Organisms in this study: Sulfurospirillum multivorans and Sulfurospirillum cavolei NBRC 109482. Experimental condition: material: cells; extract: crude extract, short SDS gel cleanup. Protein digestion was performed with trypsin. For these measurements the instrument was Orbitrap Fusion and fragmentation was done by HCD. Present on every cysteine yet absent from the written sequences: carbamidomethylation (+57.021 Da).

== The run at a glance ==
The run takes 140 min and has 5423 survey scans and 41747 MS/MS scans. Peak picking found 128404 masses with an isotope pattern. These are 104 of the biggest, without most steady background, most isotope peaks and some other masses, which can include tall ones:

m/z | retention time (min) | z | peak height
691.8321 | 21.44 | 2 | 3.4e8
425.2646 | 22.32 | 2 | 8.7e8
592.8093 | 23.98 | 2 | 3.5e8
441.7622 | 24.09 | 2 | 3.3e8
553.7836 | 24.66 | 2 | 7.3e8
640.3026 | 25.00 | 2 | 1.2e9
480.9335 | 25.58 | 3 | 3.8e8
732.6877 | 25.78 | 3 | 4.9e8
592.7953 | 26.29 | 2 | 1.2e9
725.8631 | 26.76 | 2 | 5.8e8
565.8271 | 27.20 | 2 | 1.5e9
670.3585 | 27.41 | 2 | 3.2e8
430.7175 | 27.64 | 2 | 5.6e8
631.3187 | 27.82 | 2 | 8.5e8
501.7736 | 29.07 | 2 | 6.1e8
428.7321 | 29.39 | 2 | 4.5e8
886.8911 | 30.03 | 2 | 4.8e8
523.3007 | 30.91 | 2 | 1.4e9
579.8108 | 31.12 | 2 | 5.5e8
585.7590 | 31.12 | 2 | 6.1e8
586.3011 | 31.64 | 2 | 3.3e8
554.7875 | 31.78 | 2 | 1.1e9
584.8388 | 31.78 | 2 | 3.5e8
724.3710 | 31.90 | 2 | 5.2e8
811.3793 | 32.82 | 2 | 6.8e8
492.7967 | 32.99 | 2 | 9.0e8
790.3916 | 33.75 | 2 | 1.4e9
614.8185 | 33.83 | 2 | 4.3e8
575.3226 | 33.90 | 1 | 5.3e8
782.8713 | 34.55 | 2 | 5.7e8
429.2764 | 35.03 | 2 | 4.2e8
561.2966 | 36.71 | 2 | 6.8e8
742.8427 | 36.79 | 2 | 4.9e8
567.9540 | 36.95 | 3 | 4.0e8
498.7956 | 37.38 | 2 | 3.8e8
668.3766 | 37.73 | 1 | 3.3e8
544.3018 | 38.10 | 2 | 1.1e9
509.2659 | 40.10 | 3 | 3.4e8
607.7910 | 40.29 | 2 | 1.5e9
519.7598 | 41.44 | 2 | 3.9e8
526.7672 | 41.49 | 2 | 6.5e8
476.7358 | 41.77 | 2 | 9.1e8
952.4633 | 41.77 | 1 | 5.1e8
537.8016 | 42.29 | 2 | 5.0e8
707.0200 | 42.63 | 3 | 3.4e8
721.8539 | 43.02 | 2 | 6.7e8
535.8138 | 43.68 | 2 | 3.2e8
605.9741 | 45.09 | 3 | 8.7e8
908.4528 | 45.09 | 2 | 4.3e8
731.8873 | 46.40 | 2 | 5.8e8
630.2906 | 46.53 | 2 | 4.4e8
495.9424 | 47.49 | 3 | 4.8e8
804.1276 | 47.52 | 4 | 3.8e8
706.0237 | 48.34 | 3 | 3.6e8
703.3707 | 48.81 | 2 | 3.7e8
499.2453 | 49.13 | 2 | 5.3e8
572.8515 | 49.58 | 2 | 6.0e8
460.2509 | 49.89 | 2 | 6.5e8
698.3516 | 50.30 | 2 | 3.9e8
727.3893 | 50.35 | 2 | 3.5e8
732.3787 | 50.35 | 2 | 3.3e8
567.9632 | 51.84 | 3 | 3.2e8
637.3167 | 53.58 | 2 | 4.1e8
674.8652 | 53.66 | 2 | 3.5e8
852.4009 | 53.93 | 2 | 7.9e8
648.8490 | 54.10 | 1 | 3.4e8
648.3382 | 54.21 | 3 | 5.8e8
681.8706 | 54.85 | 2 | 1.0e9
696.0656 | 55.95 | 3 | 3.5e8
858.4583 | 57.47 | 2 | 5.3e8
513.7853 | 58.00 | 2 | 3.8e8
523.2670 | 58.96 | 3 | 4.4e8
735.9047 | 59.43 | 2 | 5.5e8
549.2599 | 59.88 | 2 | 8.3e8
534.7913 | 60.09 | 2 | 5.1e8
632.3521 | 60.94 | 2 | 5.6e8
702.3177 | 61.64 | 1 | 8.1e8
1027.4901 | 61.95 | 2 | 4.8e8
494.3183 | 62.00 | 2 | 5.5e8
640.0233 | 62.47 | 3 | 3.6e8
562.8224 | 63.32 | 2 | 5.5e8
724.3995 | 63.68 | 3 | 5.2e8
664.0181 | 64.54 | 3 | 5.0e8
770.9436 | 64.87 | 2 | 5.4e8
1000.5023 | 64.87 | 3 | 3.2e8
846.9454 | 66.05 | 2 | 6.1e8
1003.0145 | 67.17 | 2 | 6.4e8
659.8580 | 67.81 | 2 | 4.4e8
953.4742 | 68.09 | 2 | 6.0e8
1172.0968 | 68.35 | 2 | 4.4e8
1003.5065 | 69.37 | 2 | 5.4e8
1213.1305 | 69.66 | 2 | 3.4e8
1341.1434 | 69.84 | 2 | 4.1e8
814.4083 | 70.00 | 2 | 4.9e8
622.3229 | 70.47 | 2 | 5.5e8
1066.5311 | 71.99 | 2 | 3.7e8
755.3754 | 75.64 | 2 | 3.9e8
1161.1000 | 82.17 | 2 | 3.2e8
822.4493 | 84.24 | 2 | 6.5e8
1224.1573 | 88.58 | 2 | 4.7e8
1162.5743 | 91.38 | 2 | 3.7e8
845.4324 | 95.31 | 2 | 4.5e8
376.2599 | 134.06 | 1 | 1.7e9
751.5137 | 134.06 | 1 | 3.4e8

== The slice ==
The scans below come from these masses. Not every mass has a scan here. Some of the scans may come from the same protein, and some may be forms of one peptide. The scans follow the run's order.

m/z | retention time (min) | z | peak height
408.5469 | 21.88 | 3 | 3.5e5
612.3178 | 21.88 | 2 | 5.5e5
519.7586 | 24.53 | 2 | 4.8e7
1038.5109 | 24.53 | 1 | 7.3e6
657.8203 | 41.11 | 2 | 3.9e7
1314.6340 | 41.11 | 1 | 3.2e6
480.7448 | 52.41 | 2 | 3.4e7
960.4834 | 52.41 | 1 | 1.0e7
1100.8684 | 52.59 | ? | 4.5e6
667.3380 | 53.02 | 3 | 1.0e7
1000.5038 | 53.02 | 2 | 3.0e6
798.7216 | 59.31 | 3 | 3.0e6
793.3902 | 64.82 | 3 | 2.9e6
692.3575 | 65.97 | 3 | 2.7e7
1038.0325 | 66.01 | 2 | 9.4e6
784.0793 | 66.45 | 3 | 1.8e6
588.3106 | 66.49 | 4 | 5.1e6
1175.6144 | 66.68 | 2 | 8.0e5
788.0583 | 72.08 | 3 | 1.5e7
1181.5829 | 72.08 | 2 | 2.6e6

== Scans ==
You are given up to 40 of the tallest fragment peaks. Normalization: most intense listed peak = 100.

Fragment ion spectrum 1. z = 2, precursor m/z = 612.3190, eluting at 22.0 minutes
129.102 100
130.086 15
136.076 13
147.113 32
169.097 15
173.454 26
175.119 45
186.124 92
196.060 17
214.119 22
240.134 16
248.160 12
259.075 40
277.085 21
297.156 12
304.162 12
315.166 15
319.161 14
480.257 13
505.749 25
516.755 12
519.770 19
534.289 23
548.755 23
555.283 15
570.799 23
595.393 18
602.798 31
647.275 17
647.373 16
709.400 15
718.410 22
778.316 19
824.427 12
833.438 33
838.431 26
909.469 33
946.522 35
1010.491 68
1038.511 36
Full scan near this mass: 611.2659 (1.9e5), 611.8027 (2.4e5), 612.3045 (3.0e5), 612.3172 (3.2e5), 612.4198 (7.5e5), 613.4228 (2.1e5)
Candidate: GKEAGGEAYLTK
Estimated confidence: fairly high
Annotated peaks: 129.102 -> y1-H2O | 130.086 -> y1-NH3 | 136.076 -> imm. Y | 147.113 -> y1 | 169.097 -> b2-NH3 | 186.124 -> b2 | 248.160 -> y2 | 297.156 -> b3-H2O | 315.166 -> b3 | 838.431 -> y8 | 909.469 -> y9 | 1038.511 -> y10

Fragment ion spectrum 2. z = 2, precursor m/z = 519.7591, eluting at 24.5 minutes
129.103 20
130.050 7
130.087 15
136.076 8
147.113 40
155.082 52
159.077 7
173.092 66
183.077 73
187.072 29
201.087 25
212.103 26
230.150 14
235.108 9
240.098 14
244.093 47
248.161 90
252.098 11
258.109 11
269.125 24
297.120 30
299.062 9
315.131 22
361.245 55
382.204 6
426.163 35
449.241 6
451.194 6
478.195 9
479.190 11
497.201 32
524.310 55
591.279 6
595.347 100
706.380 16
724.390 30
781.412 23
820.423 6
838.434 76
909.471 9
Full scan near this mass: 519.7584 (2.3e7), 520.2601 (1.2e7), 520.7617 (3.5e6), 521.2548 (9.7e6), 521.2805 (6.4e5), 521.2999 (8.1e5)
Against scan 1, the neutral mass is about 185.12 Da lighter. Shared peaks include that scan's y1, y2, y8 and y9.
Candidate: EAGGEAYLTK
Estimated confidence: high
Annotated peaks: 129.103 -> y1-H2O | 130.087 -> y1-NH3 | 136.076 -> imm. Y | 147.113 -> y1 | 159.077 -> internal GE-CO | 173.092 -> a2 | 183.077 -> b2-H2O | 187.072 -> internal GE | 201.087 -> b2 | 230.150 -> y2-H2O | 235.108 -> internal AY | 240.098 -> b3-H2O | 244.093 -> internal GGE | 248.161 -> y2 | 258.109 -> b3 | 297.120 -> b4-H2O | 315.131 -> b4 | 361.245 -> y3 | 382.204 -> y7-H2O^2 | 426.163 -> b5-H2O | 449.241 -> internal AYLT | 497.201 -> b6-H2O | 524.310 -> y4 | 595.347 -> y5 | 706.380 -> y6-H2O | 724.390 -> y6 | 781.412 -> y7 | 820.423 -> y8-H2O | 838.434 -> y8 | 909.471 -> y9

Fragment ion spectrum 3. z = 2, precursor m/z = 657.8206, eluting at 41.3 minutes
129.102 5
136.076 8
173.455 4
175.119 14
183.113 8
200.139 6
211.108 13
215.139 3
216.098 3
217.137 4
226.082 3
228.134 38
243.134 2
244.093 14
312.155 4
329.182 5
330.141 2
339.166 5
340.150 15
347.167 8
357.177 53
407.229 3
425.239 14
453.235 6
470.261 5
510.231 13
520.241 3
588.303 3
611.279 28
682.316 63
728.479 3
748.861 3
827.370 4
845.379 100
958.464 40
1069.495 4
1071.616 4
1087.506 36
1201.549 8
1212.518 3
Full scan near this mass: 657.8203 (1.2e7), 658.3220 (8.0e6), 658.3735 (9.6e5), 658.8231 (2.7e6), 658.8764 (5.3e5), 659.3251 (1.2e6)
Candidate: LNELYATYGDR
Estimated confidence: high
Annotated peaks: 136.076 -> imm. Y | 175.119 -> y1 | 200.139 -> a2 | 211.108 -> b2-NH3 | 215.139 -> internal EL-CO | 216.098 -> internal NE-CO | 226.082 -> internal NE-H2O | 228.134 -> b2 | 243.134 -> internal EL | 244.093 -> internal NE | 329.182 -> a3 | 330.141 -> y3-NH3 | 339.166 -> b3-H2O | 340.150 -> b3-NH3 | 347.167 -> y3 | 357.177 -> b3 | 453.235 -> b4-NH3 | 470.261 -> b4 | 510.231 -> y4 | 520.241 -> internal NELY | 611.279 -> y5 | 682.316 -> y6 | 827.370 -> y7-H2O | 845.379 -> y7 | 958.464 -> y8 | 1069.495 -> y9-H2O | 1087.506 -> y9 | 1201.549 -> y10

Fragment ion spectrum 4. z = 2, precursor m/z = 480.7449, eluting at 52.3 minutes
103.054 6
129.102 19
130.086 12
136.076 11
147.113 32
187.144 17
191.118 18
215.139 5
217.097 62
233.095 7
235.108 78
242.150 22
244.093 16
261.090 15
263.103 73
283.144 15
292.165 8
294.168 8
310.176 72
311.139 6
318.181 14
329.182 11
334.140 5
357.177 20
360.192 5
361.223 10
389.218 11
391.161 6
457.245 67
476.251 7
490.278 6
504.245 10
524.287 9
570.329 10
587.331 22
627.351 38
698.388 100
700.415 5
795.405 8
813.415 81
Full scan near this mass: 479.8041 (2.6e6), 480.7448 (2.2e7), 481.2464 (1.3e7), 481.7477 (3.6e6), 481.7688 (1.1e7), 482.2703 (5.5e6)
Candidate: FDAGIFYK
Estimated confidence: high
Annotated peaks: 129.102 -> y1-H2O | 130.086 -> y1-NH3 | 136.076 -> imm. Y | 147.113 -> y1 | 235.108 -> a2 | 242.150 -> internal AGI | 244.093 -> internal DAG | 263.103 -> b2 | 283.144 -> internal FY-CO | 292.165 -> y2-H2O | 310.176 -> y2 | 311.139 -> internal FY | 318.181 -> internal GIF | 334.140 -> b3 | 357.177 -> internal DAGI | 389.218 -> internal AGIF | 391.161 -> b4 | 457.245 -> y3 | 476.251 -> a5 | 504.245 -> b5 | 570.329 -> y4 | 627.351 -> y5 | 698.388 -> y6 | 795.405 -> y7-H2O | 813.415 -> y7

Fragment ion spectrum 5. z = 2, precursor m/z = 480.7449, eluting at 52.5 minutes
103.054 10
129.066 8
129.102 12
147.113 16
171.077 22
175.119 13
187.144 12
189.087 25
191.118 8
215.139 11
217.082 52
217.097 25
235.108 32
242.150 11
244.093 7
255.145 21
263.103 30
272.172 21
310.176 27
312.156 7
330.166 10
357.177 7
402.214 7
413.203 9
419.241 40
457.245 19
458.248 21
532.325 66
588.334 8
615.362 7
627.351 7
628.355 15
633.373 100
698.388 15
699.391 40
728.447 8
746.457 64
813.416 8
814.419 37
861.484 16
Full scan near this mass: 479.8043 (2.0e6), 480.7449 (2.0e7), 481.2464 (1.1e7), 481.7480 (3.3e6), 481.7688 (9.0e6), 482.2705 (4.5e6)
The same precursor as scan 4 and at about the same time. Shared peaks include scan 4's b2, y1, y2, y3, y5, y6 and y7.
Candidate: FDAGIFYK
Estimated confidence: high
Annotated peaks: 129.102 -> y1-H2O | 147.113 -> y1 | 235.108 -> a2 | 263.103 -> b2 | 310.176 -> y2 | 457.245 -> y3 | 627.351 -> y5 | 698.388 -> y6 | 813.416 -> y7

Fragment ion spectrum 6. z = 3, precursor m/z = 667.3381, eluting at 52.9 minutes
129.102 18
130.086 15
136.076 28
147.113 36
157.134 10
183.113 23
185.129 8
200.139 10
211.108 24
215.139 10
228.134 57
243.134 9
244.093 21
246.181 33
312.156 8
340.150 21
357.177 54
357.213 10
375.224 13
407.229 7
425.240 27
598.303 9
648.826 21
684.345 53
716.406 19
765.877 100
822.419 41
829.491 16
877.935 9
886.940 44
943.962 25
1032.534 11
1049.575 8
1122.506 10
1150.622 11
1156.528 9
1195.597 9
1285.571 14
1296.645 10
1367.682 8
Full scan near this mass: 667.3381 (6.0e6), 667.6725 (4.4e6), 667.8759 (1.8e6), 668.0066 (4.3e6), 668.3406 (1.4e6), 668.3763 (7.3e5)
Compared with scan 3, this peptide measures about 685.37 Da heavier. Shared peaks include scan 3's b2 and b3. Moved by the same mass: scan 3's y3 to 1032.534 (y9 here), y4 to 1195.597 (y10 here), y6 to 1367.682 (y12 here).
Candidate: LNELYATYGDRLTDEVK
Estimated confidence: high
Annotated peaks: 129.102 -> y1-H2O | 130.086 -> y1-NH3 | 136.076 -> imm. Y | 147.113 -> y1 | 200.139 -> a2 | 211.108 -> b2-NH3 | 215.139 -> internal LT | 228.134 -> b2 | 243.134 -> internal EL | 244.093 -> internal NE | 246.181 -> y2 | 340.150 -> b3-NH3 | 357.177 -> b3 | 357.213 -> y3-H2O | 375.224 -> y3 | 598.303 -> y10^2 | 684.345 -> y12^2 | 765.877 -> y13^2 | 822.419 -> y14^2 | 877.935 -> y15-H2O^2 | 886.940 -> y15^2 | 943.962 -> y16^2 | 1032.534 -> y9 | 1122.506 -> b10-H2O | 1195.597 -> y10 | 1367.682 -> y12

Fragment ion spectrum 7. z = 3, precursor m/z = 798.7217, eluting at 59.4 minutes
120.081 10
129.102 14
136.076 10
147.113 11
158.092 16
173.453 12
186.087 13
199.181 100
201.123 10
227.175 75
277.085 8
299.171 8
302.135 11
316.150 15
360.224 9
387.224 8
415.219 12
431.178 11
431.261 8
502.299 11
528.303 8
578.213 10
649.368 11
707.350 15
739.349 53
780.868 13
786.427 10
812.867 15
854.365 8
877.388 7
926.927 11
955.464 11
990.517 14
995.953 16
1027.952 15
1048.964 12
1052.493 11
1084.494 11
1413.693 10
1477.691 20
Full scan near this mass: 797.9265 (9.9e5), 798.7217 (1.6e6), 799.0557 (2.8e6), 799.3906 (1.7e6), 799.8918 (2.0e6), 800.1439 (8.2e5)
Candidate: IIISDVEM[Oxidation]PQM[Oxidation]DGFHFAANVK
Estimated confidence: high
Annotated peaks: 120.081 -> imm. F | 129.102 -> y1-H2O | 147.113 -> y1 | 158.092 -> internal AN-CO | 186.087 -> internal AN | 199.181 -> a2 | 201.123 -> internal IS | 227.175 -> b2 | 277.085 -> internal EM[Oxidation] | 302.135 -> internal SDV | 316.150 -> internal ISD | 360.224 -> y3 | 415.219 -> internal ISDV | 431.178 -> internal SDVE | 431.261 -> y4 | 502.299 -> y5 | 649.368 -> y6 | 707.350 -> y13-CH4SO^2 | 739.349 -> y13^2 | 780.868 -> y14-CH4SO^2 | 786.427 -> y7 | 812.867 -> y14^2 | 877.388 -> y15^2 | 926.927 -> y16^2 | 990.517 -> y9 | 995.953 -> y18-CH4SO^2 | 1027.952 -> y18^2 | 1052.493 -> y19-CH4SO^2 | 1084.494 -> y19^2 | 1413.693 -> y13-CH4SO | 1477.691 -> y13

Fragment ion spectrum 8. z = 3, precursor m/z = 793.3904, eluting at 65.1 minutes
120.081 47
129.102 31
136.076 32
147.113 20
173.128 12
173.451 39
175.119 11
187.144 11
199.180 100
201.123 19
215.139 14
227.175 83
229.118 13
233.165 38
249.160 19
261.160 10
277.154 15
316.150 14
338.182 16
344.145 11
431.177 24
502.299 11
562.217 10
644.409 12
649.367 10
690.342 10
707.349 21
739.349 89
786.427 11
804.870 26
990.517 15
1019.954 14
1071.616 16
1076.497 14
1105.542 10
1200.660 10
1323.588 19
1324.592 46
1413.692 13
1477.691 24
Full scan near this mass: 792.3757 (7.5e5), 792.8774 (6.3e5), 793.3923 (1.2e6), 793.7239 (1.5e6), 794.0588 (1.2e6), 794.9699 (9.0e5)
Compared with scan 7, the neutral mass is about 15.99 Da lighter. The peaks in common include that scan's b2, y1, y5, y6, y7, y9, y13 and y13^2. Moved by the same mass, divided by the ion's charge: that scan's y14^2 to 804.870, y18^2 to 1019.954, y19^2 to 1076.497.
Candidate: IIISDVEMPQM[Oxidation]DGFHFAANVK
Estimated confidence: high
Annotated peaks: 120.081 -> imm. F | 129.102 -> y1-H2O | 147.113 -> y1 | 173.128 -> internal IS-CO | 199.180 -> a2 | 201.123 -> internal IS | 227.175 -> b2 | 229.118 -> internal VE | 316.150 -> internal ISD | 344.145 -> internal DVE | 431.177 -> internal SDVE | 502.299 -> y5 | 649.367 -> y6 | 707.349 -> y13-CH4SO^2 | 739.349 -> y13^2 | 786.427 -> y7 | 804.870 -> y14^2 | 990.517 -> y9 | 1019.954 -> y18^2 | 1076.497 -> y19^2 | 1105.542 -> y10 | 1413.692 -> y13-CH4SO | 1477.691 -> y13

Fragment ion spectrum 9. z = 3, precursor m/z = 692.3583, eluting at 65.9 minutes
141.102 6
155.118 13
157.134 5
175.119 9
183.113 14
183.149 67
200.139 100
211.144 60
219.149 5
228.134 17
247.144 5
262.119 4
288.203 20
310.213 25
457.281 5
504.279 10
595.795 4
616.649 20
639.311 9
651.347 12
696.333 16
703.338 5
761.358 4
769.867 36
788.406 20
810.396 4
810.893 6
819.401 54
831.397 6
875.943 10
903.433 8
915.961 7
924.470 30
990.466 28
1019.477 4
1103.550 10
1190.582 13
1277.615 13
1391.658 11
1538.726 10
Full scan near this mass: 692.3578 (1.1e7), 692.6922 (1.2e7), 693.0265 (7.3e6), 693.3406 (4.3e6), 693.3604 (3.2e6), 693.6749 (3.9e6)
Candidate: NIPIVFNSSISDHFSEIR
Estimated confidence: high
Annotated peaks: 175.119 -> y1 | 183.149 -> internal IP-CO | 200.139 -> a2 | 211.144 -> internal IP | 219.149 -> internal VF-CO | 228.134 -> b2 | 247.144 -> internal VF | 262.119 -> internal FN | 288.203 -> y2 | 310.213 -> internal PIV | 457.281 -> internal PIVF | 504.279 -> y4 | 595.795 -> y10^2 | 616.649 -> y16^3 | 639.311 -> y11^2 | 651.347 -> y5 | 696.333 -> y12^2 | 761.358 -> y13-NH3^2 | 769.867 -> y13^2 | 788.406 -> y6 | 810.396 -> y14-H2O^2 | 810.893 -> y14-NH3^2 | 819.401 -> y14^2 | 875.943 -> y15^2 | 903.433 -> y7 | 915.961 -> y16-NH3^2 | 924.470 -> y16^2 | 990.466 -> y8 | 1103.550 -> y9 | 1190.582 -> y10 | 1277.615 -> y11 | 1391.658 -> y12 | 1538.726 -> y13

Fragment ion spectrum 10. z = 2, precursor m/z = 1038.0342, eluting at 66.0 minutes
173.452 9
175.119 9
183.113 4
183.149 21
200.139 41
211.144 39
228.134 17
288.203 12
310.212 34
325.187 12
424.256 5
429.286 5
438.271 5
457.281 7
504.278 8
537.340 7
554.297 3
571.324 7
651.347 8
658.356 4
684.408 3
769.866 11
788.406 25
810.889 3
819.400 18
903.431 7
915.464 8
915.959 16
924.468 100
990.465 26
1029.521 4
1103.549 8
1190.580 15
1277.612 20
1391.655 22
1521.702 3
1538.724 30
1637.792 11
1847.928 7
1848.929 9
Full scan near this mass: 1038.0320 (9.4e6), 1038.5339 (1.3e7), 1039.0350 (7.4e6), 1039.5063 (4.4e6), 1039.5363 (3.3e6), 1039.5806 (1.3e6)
The same neutral mass as scan 9, at another charge and at about the same time. The peaks in common include scan 9's y9, y10, y11, y12, y13, y13^2, y14^2 and y16^2.
Candidate: NIPIVFNSSISDHFSEIR
Estimated confidence: high
Annotated peaks: 175.119 -> y1 | 183.149 -> internal IP-CO | 200.139 -> a2 | 211.144 -> internal IP | 228.134 -> b2 | 288.203 -> y2 | 310.212 -> internal PIV | 325.187 -> b3 | 438.271 -> b4 | 457.281 -> internal PIVF | 504.278 -> y4 | 537.340 -> b5 | 571.324 -> internal PIVFN | 651.347 -> y5 | 658.356 -> internal PIVFNS | 684.408 -> b6 | 769.866 -> y13^2 | 788.406 -> y6 | 810.889 -> y14-NH3^2 | 819.400 -> y14^2 | 903.431 -> y7 | 915.464 -> y16-H2O^2 | 915.959 -> y16-NH3^2 | 924.468 -> y16^2 | 990.465 -> y8 | 1029.521 -> prec-NH3^2 | 1103.549 -> y9 | 1190.580 -> y10 | 1277.612 -> y11 | 1391.655 -> y12 | 1521.702 -> y13-NH3 | 1538.724 -> y13 | 1637.792 -> y14 | 1847.928 -> y16 | 1848.929 -> y16 13C

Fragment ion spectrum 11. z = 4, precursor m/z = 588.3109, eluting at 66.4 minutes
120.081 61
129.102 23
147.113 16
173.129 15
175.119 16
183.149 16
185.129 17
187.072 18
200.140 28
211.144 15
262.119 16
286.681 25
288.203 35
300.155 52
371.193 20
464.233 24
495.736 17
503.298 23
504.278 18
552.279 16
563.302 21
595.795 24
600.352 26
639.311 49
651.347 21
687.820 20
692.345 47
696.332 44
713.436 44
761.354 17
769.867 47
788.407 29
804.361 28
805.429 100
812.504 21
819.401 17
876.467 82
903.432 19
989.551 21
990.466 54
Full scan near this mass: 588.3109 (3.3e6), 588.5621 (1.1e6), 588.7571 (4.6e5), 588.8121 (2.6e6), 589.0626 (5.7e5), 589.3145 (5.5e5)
Compared with scan 10, this peptide measures about 275.16 Da heavier. Shared peaks include that scan's y2, y4, y5, y6, y7, y8, y13^2 and y14^2. Shifted by that mass: that scan's b2 to 503.298 (b4 here), b3 to 600.352 (b5 here), b4 to 713.436 (b6 here), b5 to 812.504 (b7 here).
Candidate: FKNIPIVFNSSISDHFSEIR
Estimated confidence: high
Annotated peaks: 120.081 -> imm. F | 175.119 -> y1 | 183.149 -> internal IP-CO | 211.144 -> internal IP | 262.119 -> internal FN | 288.203 -> y2 | 495.736 -> y8^2 | 503.298 -> b4 | 504.278 -> y4 | 552.279 -> y9^2 | 595.795 -> y10^2 | 600.352 -> b5 | 639.311 -> y11^2 | 651.347 -> y5 | 687.820 -> y12-NH3^2 | 696.332 -> y12^2 | 713.436 -> b6 | 761.354 -> y13-NH3^2 | 769.867 -> y13^2 | 788.407 -> y6 | 812.504 -> b7 | 819.401 -> y14^2 | 903.432 -> y7 | 990.466 -> y8

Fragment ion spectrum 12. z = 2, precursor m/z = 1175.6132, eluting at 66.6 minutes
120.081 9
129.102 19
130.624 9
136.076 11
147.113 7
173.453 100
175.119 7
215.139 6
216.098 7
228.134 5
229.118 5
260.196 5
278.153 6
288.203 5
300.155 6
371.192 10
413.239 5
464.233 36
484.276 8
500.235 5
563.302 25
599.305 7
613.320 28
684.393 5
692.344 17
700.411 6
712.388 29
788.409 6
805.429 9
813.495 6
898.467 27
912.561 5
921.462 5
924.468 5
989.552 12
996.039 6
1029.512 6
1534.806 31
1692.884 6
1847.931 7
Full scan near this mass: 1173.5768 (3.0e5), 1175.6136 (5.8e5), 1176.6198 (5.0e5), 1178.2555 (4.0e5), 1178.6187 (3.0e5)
Same neutral mass as scan 11, in a different charge state and at about the same time. Recurring here: that scan's y1, y2 and y6.
Candidate: FKNIPIVFNSSISDHFSEIR
Estimated confidence: low
Annotated peaks: 120.081 -> imm. F | 175.119 -> y1 | 288.203 -> y2 | 788.409 -> y6 | 924.468 -> y16^2 | 1029.512 -> y18-NH3^2 | 1847.931 -> y16

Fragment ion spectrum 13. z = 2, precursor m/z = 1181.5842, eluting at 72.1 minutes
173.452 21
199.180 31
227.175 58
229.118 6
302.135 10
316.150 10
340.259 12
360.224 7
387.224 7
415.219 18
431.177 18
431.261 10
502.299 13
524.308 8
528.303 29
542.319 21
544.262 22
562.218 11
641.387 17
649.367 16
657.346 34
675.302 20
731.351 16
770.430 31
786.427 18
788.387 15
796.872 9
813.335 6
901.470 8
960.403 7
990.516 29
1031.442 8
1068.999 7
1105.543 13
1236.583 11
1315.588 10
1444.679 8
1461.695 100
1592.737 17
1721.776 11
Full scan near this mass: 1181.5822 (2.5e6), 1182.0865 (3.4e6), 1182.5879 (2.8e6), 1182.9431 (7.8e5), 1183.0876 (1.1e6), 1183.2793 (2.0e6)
Against scan 8, this peptide measures about 16.00 Da lighter. The peaks in common include scan 8's b2, y5, y6, y7, y9 and y10. Moved by the same mass, divided by the ion's charge: scan 8's y13 to 1461.695, y13^2 to 731.351, y14^2 to 796.872.
Candidate: IIISDVEMPQMDGFHFAANVK
Estimated confidence: high
Annotated peaks: 199.180 -> a2 | 227.175 -> b2 | 229.118 -> internal VE | 302.135 -> internal SDV | 316.150 -> internal ISD | 340.259 -> b3 | 360.224 -> y3 | 415.219 -> internal ISDV | 431.177 -> internal SDVE | 431.261 -> y4 | 502.299 -> y5 | 524.308 -> b5-H2O | 542.319 -> b5 | 641.387 -> b6 | 649.367 -> y6 | 731.351 -> y13^2 | 770.430 -> b7 | 786.427 -> y7 | 796.872 -> y14^2 | 901.470 -> b8 | 990.516 -> y9 | 1105.543 -> y10 | 1236.583 -> y11 | 1444.679 -> y13-NH3 | 1461.695 -> y13 | 1592.737 -> y14 | 1721.776 -> y15

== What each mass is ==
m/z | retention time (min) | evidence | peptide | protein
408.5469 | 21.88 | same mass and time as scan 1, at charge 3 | GKEAGGEAYLTK | cheV
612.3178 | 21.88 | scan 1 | GKEAGGEAYLTK | cheV
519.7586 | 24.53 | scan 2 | EAGGEAYLTK | cheV
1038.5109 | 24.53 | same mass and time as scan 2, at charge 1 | EAGGEAYLTK | cheV
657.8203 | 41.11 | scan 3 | LNELYATYGDR | cheV
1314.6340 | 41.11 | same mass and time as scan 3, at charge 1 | LNELYATYGDR | cheV
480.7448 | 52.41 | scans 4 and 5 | FDAGIFYK | cheV
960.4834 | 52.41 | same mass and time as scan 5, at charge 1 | FDAGIFYK | cheV
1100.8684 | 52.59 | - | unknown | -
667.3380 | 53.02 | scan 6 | LNELYATYGDRLTDEVK | cheV
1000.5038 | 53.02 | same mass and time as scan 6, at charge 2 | LNELYATYGDRLTDEVK | cheV
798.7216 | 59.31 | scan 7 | IIISDVEM[Oxidation]PQM[Oxidation]DGFHFAANVK | cheV
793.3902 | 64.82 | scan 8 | IIISDVEMPQM[Oxidation]DGFHFAANVK | cheV
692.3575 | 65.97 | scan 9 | NIPIVFNSSISDHFSEIR | cheV
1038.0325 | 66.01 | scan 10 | NIPIVFNSSISDHFSEIR | cheV
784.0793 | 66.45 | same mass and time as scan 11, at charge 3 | FKNIPIVFNSSISDHFSEIR | cheV
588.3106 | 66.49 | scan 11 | FKNIPIVFNSSISDHFSEIR | cheV
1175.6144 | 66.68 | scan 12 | FKNIPIVFNSSISDHFSEIR (uncertain) | cheV, if the peptide is right
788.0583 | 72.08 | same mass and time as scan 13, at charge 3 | IIISDVEMPQMDGFHFAANVK | cheV
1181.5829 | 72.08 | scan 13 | IIISDVEMPQMDGFHFAANVK | cheV

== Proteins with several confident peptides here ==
- Scans 1, 2, 3, 4, 5, 6, 7, 8, 9, 10, 11 and 13: 8 peptides of Chemotaxis protein CheV (cheV, A0AA86E1B3). These scans cover residues 221-258 and 263-302 of its 316 residues. Scan 12 may belong here too.